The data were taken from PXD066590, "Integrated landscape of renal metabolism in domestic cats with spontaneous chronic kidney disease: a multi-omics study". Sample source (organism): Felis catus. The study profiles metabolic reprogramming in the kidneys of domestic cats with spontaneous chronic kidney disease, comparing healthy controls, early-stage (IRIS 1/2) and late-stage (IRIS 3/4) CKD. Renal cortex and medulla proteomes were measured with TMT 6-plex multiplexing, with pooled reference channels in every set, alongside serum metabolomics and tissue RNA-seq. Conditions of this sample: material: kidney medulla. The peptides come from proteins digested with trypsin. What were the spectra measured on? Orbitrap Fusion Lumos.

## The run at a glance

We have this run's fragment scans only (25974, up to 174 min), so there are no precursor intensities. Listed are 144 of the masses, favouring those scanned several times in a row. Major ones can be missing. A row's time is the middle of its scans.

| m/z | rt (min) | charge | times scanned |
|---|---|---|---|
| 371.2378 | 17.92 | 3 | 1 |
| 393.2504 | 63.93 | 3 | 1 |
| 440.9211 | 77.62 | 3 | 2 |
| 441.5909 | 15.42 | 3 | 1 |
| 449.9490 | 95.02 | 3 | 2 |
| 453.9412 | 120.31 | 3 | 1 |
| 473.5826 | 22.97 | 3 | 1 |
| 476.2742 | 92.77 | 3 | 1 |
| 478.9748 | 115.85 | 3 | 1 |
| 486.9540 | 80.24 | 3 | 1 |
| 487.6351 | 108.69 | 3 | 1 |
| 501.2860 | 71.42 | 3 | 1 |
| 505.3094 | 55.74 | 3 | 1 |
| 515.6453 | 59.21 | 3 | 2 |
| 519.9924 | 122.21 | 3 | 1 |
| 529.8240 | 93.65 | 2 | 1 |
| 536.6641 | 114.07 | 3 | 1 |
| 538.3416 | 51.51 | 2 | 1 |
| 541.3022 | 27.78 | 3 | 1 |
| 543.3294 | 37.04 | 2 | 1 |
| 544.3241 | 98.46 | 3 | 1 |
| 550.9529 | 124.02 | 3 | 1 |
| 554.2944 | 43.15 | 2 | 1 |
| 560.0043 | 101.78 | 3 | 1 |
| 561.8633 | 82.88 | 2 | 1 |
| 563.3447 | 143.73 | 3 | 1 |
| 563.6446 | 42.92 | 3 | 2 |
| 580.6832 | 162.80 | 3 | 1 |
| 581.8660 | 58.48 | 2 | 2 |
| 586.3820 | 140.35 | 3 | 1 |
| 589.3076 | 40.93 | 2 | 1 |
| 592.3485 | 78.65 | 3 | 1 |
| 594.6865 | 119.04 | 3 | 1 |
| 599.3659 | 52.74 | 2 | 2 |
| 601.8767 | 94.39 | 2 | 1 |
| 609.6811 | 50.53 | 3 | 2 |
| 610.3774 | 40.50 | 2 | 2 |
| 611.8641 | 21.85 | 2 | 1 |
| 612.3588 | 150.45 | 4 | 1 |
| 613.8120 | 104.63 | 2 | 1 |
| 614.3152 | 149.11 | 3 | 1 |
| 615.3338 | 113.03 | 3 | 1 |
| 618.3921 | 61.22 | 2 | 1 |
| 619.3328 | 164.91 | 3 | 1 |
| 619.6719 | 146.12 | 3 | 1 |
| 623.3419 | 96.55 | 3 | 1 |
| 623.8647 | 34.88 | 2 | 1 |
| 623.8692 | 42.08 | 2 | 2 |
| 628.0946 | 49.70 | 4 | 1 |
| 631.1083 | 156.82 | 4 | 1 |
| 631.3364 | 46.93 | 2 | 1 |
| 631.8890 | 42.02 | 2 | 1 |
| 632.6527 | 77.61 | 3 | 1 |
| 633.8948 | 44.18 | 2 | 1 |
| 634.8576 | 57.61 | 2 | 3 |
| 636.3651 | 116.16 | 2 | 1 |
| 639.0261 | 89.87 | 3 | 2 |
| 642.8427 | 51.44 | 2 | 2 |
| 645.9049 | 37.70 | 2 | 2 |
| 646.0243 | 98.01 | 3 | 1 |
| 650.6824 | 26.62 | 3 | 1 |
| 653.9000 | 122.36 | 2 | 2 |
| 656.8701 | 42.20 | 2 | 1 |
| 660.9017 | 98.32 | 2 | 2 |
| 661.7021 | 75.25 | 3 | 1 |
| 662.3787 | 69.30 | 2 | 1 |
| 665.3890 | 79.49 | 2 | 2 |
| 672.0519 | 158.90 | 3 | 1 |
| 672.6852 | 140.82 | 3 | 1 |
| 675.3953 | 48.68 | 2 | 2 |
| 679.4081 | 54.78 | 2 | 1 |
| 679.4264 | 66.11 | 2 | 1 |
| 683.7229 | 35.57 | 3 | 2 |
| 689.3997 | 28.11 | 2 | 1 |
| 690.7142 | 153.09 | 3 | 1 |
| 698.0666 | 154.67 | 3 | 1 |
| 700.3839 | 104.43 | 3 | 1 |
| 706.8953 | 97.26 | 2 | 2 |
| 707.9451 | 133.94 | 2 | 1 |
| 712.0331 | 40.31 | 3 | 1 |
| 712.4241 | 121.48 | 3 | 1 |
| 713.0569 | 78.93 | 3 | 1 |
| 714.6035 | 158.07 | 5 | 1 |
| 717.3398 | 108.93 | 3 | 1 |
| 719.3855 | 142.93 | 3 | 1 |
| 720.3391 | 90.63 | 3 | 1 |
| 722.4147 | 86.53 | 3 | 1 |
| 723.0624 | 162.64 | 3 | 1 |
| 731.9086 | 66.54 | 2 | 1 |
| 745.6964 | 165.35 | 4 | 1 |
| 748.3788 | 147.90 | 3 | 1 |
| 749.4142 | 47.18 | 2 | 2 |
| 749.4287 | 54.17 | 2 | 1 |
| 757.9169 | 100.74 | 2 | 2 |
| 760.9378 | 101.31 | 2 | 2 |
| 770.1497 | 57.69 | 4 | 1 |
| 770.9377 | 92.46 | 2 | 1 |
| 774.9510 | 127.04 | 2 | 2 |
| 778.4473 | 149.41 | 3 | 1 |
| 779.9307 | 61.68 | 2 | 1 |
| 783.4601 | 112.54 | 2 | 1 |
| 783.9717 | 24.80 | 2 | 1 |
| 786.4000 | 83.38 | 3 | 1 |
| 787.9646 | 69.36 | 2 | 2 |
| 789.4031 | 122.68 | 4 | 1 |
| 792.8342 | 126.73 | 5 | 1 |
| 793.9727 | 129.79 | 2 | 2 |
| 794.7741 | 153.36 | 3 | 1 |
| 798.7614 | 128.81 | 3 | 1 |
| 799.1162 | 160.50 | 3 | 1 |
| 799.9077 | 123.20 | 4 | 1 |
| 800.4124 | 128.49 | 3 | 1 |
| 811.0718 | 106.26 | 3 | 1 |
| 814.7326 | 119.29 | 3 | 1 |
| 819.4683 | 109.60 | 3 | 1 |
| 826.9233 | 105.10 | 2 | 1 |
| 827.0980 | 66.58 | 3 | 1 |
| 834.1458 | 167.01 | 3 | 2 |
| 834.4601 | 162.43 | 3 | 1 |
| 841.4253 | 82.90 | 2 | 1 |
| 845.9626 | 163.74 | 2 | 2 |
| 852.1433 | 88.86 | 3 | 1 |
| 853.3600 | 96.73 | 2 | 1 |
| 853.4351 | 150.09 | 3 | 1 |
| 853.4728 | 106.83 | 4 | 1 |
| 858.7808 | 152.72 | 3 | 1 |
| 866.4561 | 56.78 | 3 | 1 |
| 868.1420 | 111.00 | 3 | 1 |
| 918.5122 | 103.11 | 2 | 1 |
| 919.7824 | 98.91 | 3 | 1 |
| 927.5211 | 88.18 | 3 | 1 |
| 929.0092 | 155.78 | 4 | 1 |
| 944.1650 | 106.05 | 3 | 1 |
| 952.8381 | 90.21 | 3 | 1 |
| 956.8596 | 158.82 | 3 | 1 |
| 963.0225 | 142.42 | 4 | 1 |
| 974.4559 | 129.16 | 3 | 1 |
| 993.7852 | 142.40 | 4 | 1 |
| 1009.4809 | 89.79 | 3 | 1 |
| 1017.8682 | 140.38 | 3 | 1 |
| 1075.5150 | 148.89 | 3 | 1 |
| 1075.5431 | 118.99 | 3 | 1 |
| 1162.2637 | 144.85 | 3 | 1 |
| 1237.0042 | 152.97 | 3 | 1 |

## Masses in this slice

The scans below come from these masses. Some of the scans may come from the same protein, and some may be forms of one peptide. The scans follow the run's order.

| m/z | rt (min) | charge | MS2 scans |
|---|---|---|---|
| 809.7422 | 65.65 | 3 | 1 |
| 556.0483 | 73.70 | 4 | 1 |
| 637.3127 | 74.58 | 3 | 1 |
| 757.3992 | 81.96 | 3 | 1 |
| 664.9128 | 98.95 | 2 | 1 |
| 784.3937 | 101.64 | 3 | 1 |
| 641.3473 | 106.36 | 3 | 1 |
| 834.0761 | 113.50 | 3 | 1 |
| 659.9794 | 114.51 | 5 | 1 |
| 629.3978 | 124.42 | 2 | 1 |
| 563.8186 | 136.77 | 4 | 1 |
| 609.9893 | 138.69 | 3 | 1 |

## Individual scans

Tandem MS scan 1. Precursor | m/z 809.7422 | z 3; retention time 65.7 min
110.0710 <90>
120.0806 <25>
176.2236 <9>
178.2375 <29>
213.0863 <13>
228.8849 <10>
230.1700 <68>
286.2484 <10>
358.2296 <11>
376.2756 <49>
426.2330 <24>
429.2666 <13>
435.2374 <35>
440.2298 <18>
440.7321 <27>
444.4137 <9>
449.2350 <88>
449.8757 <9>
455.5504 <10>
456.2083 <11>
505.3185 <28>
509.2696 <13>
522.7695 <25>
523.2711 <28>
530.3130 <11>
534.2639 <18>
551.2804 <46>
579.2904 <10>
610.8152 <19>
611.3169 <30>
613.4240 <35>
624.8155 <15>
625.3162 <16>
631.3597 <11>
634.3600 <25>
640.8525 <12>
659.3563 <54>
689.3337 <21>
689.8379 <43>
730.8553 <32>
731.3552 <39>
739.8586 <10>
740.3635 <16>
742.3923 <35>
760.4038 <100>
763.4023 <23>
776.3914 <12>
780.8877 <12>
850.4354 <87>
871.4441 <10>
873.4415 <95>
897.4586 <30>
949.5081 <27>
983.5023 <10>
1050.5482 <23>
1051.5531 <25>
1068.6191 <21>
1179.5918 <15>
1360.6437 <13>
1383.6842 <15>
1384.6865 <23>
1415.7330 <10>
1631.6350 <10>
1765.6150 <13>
Candidate: [TMT6plex]-QATETHFGFETVSEEEK[TMT6plex] (prob. 99%)
Source protein: 2-methoxy-6-polyprenyl-1,4-benzoquinol methylase, mitochondrial (COQ5, A0ABI8A2C8)
Fragment assignments: 376.28: y1; 505.32: y2; 634.36: y3; 763.40: y4; 850.44: y5; 949.51: y6; 1050.55: y7; 1179.59: y8; 1383.68: y10; 358.23: b1; 429.27: b2; 530.31: b3; 659.36: b4; 760.40: b5; 897.46: b6; 449.24: b6^2; 522.77: b7^2; 551.28: b8^2; 624.82: b9^2; 689.33: b10^2; 739.86: b11^2; 742.39: b5-H2O; 440.23: b6-H2O^2; 1360.64: b10-NH3; 730.86: b11-H2O^2; 780.89: b12-NH3^2; 631.36: a4; 110.07: imm(H); 120.08: imm(F); 230.17: whole tag; 523.27: b7^2 isotope; 625.32: b9^2 isotope; 731.36: b11-H2O^2 isotope; 740.36: b11^2 isotope; 1051.55: y7 isotope; 1384.69: y10 isotope

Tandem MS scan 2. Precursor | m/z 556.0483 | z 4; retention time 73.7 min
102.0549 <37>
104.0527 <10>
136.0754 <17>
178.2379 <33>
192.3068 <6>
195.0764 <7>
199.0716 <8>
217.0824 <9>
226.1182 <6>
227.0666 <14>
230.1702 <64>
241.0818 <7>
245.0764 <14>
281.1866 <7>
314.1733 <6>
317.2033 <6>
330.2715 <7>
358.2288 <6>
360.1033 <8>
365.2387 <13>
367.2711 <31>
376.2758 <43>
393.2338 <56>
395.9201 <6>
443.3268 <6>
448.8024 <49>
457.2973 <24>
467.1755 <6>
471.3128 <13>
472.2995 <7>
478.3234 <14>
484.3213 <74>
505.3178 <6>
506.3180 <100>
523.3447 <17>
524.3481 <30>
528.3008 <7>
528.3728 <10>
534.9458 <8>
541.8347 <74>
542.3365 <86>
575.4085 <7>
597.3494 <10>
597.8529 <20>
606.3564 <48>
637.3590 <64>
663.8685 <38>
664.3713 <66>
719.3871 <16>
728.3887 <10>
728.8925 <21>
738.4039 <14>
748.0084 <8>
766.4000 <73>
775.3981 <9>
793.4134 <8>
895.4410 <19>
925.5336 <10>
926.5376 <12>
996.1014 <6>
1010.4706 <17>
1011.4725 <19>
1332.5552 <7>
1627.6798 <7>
Candidate: [TMT6plex]-YLMEEDEDAYK[TMT6plex]K[TMT6plex] (prob. 99%)
Source protein: Large ribosomal subunit protein uL18 (RPL5, A0ABI7XNL3)
Fragment assignments: 376.28: y1; 367.27: y2^2; 448.80: y3^2; 484.32: y4^2; 541.83: y5^2; 606.36: y6^2; 663.87: y7^2; 728.39: y8^2; 393.23: b1; 506.32: b2; 637.36: b3; 766.40: b4; 895.44: b5; 1010.47: b6; 597.35: y6-H2O^2; 719.39: y8-H2O^2; 365.24: a1; 478.32: a2; 738.40: a4; 217.08: ED-CO internal; 227.07: ED-H2O internal; 245.08: ED internal; 360.10: DED internal; 102.05: imm(E); 104.05: imm(M); 136.08: imm(Y); 230.17: whole tag; 542.34: y5^2 isotope; 1011.47: b6 isotope

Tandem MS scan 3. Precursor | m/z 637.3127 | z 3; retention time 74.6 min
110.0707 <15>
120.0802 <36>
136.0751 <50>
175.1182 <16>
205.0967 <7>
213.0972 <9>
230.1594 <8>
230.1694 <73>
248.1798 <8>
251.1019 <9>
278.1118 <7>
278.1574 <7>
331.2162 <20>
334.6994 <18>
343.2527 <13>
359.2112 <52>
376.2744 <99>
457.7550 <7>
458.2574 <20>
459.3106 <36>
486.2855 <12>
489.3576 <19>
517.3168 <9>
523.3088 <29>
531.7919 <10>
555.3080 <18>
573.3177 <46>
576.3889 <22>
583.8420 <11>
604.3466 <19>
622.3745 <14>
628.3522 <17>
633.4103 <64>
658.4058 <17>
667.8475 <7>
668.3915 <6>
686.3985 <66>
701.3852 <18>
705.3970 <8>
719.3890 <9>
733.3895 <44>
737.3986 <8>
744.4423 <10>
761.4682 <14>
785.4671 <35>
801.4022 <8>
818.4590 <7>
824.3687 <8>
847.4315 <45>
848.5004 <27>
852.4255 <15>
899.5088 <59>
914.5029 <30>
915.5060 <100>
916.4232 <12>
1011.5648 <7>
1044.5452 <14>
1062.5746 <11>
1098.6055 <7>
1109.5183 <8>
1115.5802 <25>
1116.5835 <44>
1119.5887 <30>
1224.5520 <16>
Candidate: [TMT6plex]-LSSSENFDDYM[Oxidation]K[TMT6plex] (prob. 99%)
Source protein: Cytosolic fatty-acid binding proteins domain-containing protein (FABP4, A0ABI7W7X0)
Fragment assignments: 376.27: y1; 523.31: y2; 801.40: y4; 916.42: y5; 343.25: b1; 517.32: b3; 604.35: b4; 733.39: b5; 847.43: b6; 1109.52: b8; 1224.55: b9; 459.31: y2-CH4SO; 622.37: y3-CH4SO; 737.40: y4-CH4SO; 852.43: y5-CH4SO; 705.40: a5; 120.08: imm(F); 136.08: imm(Y); 230.17: whole tag

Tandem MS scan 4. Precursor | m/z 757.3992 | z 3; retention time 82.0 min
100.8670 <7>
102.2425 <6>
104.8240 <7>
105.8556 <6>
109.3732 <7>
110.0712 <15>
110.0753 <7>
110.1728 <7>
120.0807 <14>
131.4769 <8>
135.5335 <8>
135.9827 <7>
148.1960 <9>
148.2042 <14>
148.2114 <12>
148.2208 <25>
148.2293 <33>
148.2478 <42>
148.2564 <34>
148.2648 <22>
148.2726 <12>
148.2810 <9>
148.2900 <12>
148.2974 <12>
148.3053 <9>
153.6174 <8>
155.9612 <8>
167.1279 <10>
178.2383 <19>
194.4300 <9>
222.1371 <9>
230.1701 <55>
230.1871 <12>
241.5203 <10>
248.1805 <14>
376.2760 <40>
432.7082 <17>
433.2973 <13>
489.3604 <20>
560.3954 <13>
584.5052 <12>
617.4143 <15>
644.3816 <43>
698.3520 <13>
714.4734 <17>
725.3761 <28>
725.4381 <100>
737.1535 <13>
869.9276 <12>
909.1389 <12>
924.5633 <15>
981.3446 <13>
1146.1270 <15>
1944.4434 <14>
Candidate: [TMT6plex]-GTM[Oxidation]GSNALSFSSGGGPGAIK[TMT6plex] (prob. 90%)
Source protein: Keratin, type II cytoskeletal 7 (KRT7, A0ABI8AL73) (or a close relative)
Fragment assignments: 376.28: y1; 489.36: y2; 560.40: y3; 617.41: y4; 714.47: y5; 120.08: imm(F); 230.17: whole tag

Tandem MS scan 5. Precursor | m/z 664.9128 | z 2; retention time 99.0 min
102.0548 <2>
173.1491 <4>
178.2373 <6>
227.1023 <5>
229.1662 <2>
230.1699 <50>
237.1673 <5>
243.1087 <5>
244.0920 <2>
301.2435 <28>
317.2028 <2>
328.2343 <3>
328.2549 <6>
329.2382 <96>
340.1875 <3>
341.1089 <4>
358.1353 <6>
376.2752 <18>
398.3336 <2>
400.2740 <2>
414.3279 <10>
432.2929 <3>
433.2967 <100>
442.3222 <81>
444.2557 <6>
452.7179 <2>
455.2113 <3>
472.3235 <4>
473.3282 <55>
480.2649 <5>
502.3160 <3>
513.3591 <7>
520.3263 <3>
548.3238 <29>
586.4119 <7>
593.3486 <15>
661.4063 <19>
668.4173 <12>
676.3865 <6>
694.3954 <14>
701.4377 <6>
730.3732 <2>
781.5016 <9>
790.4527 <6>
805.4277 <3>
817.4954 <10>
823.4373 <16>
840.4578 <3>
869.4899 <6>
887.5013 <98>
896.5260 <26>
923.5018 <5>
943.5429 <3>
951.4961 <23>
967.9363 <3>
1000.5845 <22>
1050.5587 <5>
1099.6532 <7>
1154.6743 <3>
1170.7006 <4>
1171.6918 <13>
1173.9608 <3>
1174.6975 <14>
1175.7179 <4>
Candidate: no reliable match

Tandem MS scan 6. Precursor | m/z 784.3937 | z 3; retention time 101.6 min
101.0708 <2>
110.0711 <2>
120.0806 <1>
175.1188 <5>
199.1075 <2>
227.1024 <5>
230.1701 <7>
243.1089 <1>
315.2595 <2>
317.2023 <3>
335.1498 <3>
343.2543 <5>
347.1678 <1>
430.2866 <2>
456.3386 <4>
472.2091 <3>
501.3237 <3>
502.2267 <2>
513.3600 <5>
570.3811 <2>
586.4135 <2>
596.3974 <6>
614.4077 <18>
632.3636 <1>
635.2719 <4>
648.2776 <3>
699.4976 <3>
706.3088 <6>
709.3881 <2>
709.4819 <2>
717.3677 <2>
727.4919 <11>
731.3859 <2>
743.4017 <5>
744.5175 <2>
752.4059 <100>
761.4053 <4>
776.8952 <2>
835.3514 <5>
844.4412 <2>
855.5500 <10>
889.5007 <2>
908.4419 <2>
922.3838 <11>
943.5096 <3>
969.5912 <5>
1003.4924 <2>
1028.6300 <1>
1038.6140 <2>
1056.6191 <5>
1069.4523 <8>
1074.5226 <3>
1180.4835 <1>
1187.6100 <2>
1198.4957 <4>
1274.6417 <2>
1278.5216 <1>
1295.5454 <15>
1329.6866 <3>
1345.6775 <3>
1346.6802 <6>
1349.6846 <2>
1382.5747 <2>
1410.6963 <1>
Candidate: [TMT6plex]-IIGTLQNSPEFSEAYHC[Carbamidomethyl]R (prob. 99%)
Source protein: Neprilysin (MME, A0ABI7WS94)
Fragment assignments: 175.12: y1; 335.15: y2; 472.21: y3; 635.27: y4; 706.31: y5; 835.35: y6; 922.38: y7; 1069.45: y8; 1198.50: y9; 1295.55: y10; 648.28: y10^2; 1382.57: y11; 343.25: b1; 456.34: b2; 513.36: b3; 614.41: b4; 727.49: b5; 855.55: b6; 969.59: b7; 1056.62: b8; 1180.48: y9-H2O; 1278.52: y10-NH3; 596.40: b4-H2O; 709.48: b5-H2O; 1038.61: b8-H2O; 315.26: a1; 586.41: a4; 699.50: a5; 1028.63: a8; 199.11: PE-CO internal; 227.10: PE internal; 243.11: QN internal; 101.07: imm(Q); 110.07: imm(H); 120.08: imm(F); 230.17: whole tag

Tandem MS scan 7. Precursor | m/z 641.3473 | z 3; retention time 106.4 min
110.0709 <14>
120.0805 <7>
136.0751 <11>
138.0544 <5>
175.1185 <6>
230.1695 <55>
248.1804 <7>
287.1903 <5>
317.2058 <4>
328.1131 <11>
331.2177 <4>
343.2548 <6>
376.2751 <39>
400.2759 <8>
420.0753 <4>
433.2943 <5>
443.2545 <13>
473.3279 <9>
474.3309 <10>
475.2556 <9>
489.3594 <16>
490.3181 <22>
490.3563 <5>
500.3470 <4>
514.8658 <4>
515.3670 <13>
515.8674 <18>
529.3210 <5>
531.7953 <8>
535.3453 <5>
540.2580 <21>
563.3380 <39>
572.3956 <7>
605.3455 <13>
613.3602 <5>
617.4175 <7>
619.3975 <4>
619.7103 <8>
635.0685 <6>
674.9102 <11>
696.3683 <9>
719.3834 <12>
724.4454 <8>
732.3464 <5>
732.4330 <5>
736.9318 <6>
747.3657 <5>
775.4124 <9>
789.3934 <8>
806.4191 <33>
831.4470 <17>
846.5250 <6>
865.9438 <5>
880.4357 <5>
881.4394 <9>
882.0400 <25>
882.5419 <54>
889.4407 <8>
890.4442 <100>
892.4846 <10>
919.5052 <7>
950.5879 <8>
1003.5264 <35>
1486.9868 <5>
Candidate: [TMT6plex]-IGYPDDIISNDNK[TMT6plex] (prob. 99%)
Source protein: Neprilysin (MME, A0ABI7WS94)
Fragment assignments: 376.28: y1; 490.32: y2; 605.35: y3; 719.38: y4; 806.42: y5; 919.51: y6; 343.25: b1; 400.28: b2; 563.34: b3; 775.41: b5; 890.44: b6; 1003.53: b7; 789.39: y5-NH3; 535.35: a3; 328.11: PDD internal; 136.08: imm(Y); 230.17: whole tag

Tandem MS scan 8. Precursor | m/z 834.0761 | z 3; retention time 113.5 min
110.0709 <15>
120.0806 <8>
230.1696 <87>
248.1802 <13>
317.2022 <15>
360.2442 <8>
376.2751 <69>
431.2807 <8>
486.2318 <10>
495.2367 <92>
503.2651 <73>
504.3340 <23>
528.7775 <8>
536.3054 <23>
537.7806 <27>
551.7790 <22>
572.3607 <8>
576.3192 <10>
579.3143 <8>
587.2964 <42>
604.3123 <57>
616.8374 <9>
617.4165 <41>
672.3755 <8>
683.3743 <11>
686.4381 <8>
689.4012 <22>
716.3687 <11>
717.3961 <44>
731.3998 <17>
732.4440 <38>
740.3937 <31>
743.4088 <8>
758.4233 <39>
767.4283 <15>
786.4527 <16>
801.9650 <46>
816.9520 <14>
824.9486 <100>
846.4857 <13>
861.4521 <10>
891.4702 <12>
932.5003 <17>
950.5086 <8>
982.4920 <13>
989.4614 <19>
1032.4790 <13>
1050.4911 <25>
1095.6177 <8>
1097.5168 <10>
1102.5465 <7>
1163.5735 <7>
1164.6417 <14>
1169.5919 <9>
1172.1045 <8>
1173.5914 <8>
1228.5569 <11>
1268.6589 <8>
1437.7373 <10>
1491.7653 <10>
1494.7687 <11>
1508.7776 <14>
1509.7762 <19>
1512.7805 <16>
Candidate: [TMT6plex]-WYHTGDIAVMDNQGFC[Carbamidomethyl]K[TMT6plex] (prob. 99%)
Source protein: Medium-chain acyl-CoA ligase ACSF2, mitochondrial (ACSF2, A0ABI8ADC0)
Fragment assignments: 376.28: y1; 536.31: y2; 683.37: y3; 740.39: y4; 982.49: y6; 1097.52: y7; 1228.56: y8; 579.31: b2; 716.37: b3; 989.46: b6; 495.24: b6^2; 1102.55: b7; 551.78: b7^2; 1173.59: b8; 587.30: b8^2; 486.23: b6-H2O^2; 110.07: imm(H); 120.08: imm(F); 230.17: whole tag

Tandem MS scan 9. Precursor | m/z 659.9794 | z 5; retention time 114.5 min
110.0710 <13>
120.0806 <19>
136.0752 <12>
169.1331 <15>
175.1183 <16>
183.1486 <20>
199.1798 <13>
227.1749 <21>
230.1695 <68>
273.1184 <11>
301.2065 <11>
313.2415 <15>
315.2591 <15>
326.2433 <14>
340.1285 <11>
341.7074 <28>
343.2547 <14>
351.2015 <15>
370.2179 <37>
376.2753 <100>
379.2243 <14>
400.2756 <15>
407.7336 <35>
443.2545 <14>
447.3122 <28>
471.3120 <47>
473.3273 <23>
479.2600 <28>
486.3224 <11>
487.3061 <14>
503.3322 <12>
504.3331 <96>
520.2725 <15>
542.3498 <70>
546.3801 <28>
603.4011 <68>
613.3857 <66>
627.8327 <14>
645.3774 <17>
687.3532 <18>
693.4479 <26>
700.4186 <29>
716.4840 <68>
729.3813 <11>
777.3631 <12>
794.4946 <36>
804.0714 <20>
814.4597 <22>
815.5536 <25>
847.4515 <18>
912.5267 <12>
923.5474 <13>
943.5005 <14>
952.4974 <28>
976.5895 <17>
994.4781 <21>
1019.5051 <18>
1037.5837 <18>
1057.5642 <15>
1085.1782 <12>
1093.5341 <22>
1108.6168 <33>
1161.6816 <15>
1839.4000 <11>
Candidate: [TMT6plex]-AVAAASGGAGDAMETGK[TMT6plex]PGPVQVVLVQK[TMT6plex] (prob. 99%)
Source protein: GB1/RHD3-type G domain-containing protein (ATL3, A0ABI8AGG4)
Fragment assignments: 376.28: y1; 504.33: y2; 603.40: y3; 716.48: y4; 815.55: y5; 301.21: b1; 400.28: b2; 471.31: b3; 542.35: b4; 613.39: b5; 700.42: b6; 814.46: b8; 952.50: b17^2; 486.32: y2-H2O; 487.31: y2-NH3; 943.50: b17-H2O^2; 273.12: ASGG internal; 351.20: PGPV internal; 479.26: PGPVQ internal; 645.38: ETGK[TMT6plex] internal; 230.17: whole tag

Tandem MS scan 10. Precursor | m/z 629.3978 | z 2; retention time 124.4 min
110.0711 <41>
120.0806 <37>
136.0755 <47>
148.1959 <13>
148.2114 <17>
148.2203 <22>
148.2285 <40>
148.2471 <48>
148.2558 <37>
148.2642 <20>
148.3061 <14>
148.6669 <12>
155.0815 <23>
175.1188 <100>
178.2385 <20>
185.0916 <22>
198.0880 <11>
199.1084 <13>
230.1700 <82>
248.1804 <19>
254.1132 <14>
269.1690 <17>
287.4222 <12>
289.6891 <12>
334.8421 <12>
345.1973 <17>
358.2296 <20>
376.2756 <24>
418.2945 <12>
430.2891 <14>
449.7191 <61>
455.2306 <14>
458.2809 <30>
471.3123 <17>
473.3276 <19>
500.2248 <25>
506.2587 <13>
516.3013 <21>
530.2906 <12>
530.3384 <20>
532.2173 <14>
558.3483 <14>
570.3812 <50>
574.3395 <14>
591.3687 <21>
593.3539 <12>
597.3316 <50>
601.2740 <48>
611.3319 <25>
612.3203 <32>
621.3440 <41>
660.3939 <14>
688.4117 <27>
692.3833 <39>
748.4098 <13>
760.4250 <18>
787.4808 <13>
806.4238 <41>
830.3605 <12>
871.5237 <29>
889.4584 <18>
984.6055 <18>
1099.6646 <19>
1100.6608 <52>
Candidate: [TMT6plex]-QLVPFGLVR (prob. 99%)
Source protein: NADPH:adrenodoxin oxidoreductase, mitochondrial (FDXR, A0ABI8AL56)
Fragment assignments: 175.12: y1; 688.41: y6; 787.48: y7; 358.23: b1; 471.31: b2; 570.38: b3; 871.52: b6; 984.61: b7; 574.34: y5-NH3; 120.08: imm(F); 230.17: whole tag

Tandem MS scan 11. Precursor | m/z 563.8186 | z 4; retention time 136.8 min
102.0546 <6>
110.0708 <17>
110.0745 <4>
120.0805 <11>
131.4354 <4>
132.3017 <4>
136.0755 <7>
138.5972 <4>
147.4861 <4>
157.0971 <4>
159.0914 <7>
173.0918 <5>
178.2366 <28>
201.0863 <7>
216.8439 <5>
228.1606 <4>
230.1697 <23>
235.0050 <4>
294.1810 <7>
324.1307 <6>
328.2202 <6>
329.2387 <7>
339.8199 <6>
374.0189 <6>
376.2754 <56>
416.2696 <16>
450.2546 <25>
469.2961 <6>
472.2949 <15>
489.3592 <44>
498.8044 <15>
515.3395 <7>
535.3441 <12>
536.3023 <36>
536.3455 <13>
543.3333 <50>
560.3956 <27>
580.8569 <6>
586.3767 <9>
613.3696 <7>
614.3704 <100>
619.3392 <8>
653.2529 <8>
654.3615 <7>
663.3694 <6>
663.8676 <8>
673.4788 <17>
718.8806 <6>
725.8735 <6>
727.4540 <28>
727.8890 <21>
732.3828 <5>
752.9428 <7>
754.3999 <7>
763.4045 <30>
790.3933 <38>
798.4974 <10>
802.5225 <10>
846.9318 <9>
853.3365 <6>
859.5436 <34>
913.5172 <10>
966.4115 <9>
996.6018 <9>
Candidate: [TMT6plex]-LEAAIAEAEEHGELALK[TMT6plex] (prob. 99%)
Source protein: Keratin, type II cytoskeletal 7 (KRT7, A0ABI8AL73) (or a close relative)
Fragment assignments: 376.28: y1; 489.36: y2; 560.40: y3; 673.48: y4; 802.52: y5; 859.54: y6; 996.60: y7; 498.80: y7^2; 663.37: y10^2; 727.89: y11^2; 763.40: y12^2; 472.29: b2; 543.33: b3; 614.37: b4; 727.45: b5; 798.50: b6; 725.87: b12^2; 790.39: b13^2; 846.93: b14^2; 619.34: y9-NH3^2; 654.36: y10-H2O^2; 718.88: y11-H2O^2; 754.40: y12-H2O^2; 515.34: a3; 586.38: a4; 173.09: EA-CO internal; 201.09: EA internal; 324.13: EHG internal; 102.05: imm(E); 110.07: imm(H); 230.17: whole tag; 663.87: y10^2 isotope

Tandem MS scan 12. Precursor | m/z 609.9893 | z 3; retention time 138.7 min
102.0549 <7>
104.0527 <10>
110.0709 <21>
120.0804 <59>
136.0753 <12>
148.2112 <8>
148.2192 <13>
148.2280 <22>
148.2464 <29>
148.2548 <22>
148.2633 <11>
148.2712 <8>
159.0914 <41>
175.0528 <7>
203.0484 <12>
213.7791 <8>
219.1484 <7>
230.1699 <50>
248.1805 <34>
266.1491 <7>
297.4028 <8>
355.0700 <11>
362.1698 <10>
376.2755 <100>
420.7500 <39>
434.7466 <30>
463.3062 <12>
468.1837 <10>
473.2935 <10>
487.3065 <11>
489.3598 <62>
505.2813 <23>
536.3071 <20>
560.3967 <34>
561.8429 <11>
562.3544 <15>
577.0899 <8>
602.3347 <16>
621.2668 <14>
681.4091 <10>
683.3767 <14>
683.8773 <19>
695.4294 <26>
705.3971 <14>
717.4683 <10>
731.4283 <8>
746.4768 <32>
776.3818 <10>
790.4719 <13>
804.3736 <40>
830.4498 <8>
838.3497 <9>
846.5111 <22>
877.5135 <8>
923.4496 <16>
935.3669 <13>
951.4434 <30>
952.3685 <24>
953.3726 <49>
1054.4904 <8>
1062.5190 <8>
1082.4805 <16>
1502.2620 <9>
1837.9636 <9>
Candidate: [Acetyl]-C[Carbamidomethyl]DK[TMT6plex]EFMWALK[TMT6plex] (prob. 99%)
Source protein: Myotrophin (MTPN, A0ABI7WJ49)
Fragment assignments: 376.28: y1; 489.36: y2; 560.40: y3; 746.48: y4; 877.51: y5; 203.05: b1; 804.37: b4; 951.44: b5; 1082.48: b6; 175.05: a1; 776.38: a4; 923.45: a5; 1054.49: a6; 602.33: DK[TMT6plex]E internal; 102.05: imm(E); 104.05: imm(M); 120.08: imm(F); 159.09: imm(W); 230.17: whole tag

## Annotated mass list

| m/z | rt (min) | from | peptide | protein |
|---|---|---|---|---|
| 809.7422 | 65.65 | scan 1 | [TMT6plex]-QATETHFGFETVSEEEK[TMT6plex] | COQ5 |
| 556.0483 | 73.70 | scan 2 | [TMT6plex]-YLMEEDEDAYK[TMT6plex]K[TMT6plex] | RPL5 |
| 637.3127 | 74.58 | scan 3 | [TMT6plex]-LSSSENFDDYM[Oxidation]K[TMT6plex] | FABP4 |
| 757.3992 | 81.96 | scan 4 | [TMT6plex]-GTM[Oxidation]GSNALSFSSGGGPGAIK[TMT6plex] | KRT7 (or a close relative) |
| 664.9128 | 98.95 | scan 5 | no label | - |
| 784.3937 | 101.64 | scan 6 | [TMT6plex]-IIGTLQNSPEFSEAYHC[Carbamidomethyl]R | MME |
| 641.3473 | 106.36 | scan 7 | [TMT6plex]-IGYPDDIISNDNK[TMT6plex] | MME |
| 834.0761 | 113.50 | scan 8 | [TMT6plex]-WYHTGDIAVMDNQGFC[Carbamidomethyl]K[TMT6plex] | ACSF2 |
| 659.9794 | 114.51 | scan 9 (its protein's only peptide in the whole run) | [TMT6plex]-AVAAASGGAGDAMETGK[TMT6plex]PGPVQVVLVQK[TMT6plex] | ATL3 (rests on one peptide) |
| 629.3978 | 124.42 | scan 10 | [TMT6plex]-QLVPFGLVR | FDXR |
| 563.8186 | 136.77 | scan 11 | [TMT6plex]-LEAAIAEAEEHGELALK[TMT6plex] | KRT7 (or a close relative) |
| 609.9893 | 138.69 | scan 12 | [Acetyl]-C[Carbamidomethyl]DK[TMT6plex]EFMWALK[TMT6plex] | MTPN |

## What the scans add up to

- Scans 4 and 11: 2 peptides of Keratin, type II cytoskeletal 7 (KRT7, A0ABI8AL73). These scans cover residues 334-350 and 435-454 of its 470 residues.
- Scans 6 and 7: 2 peptides of Neprilysin (MME, A0ABI7WS94). These scans cover residues 479-491 and 718-735 of its 749 residues.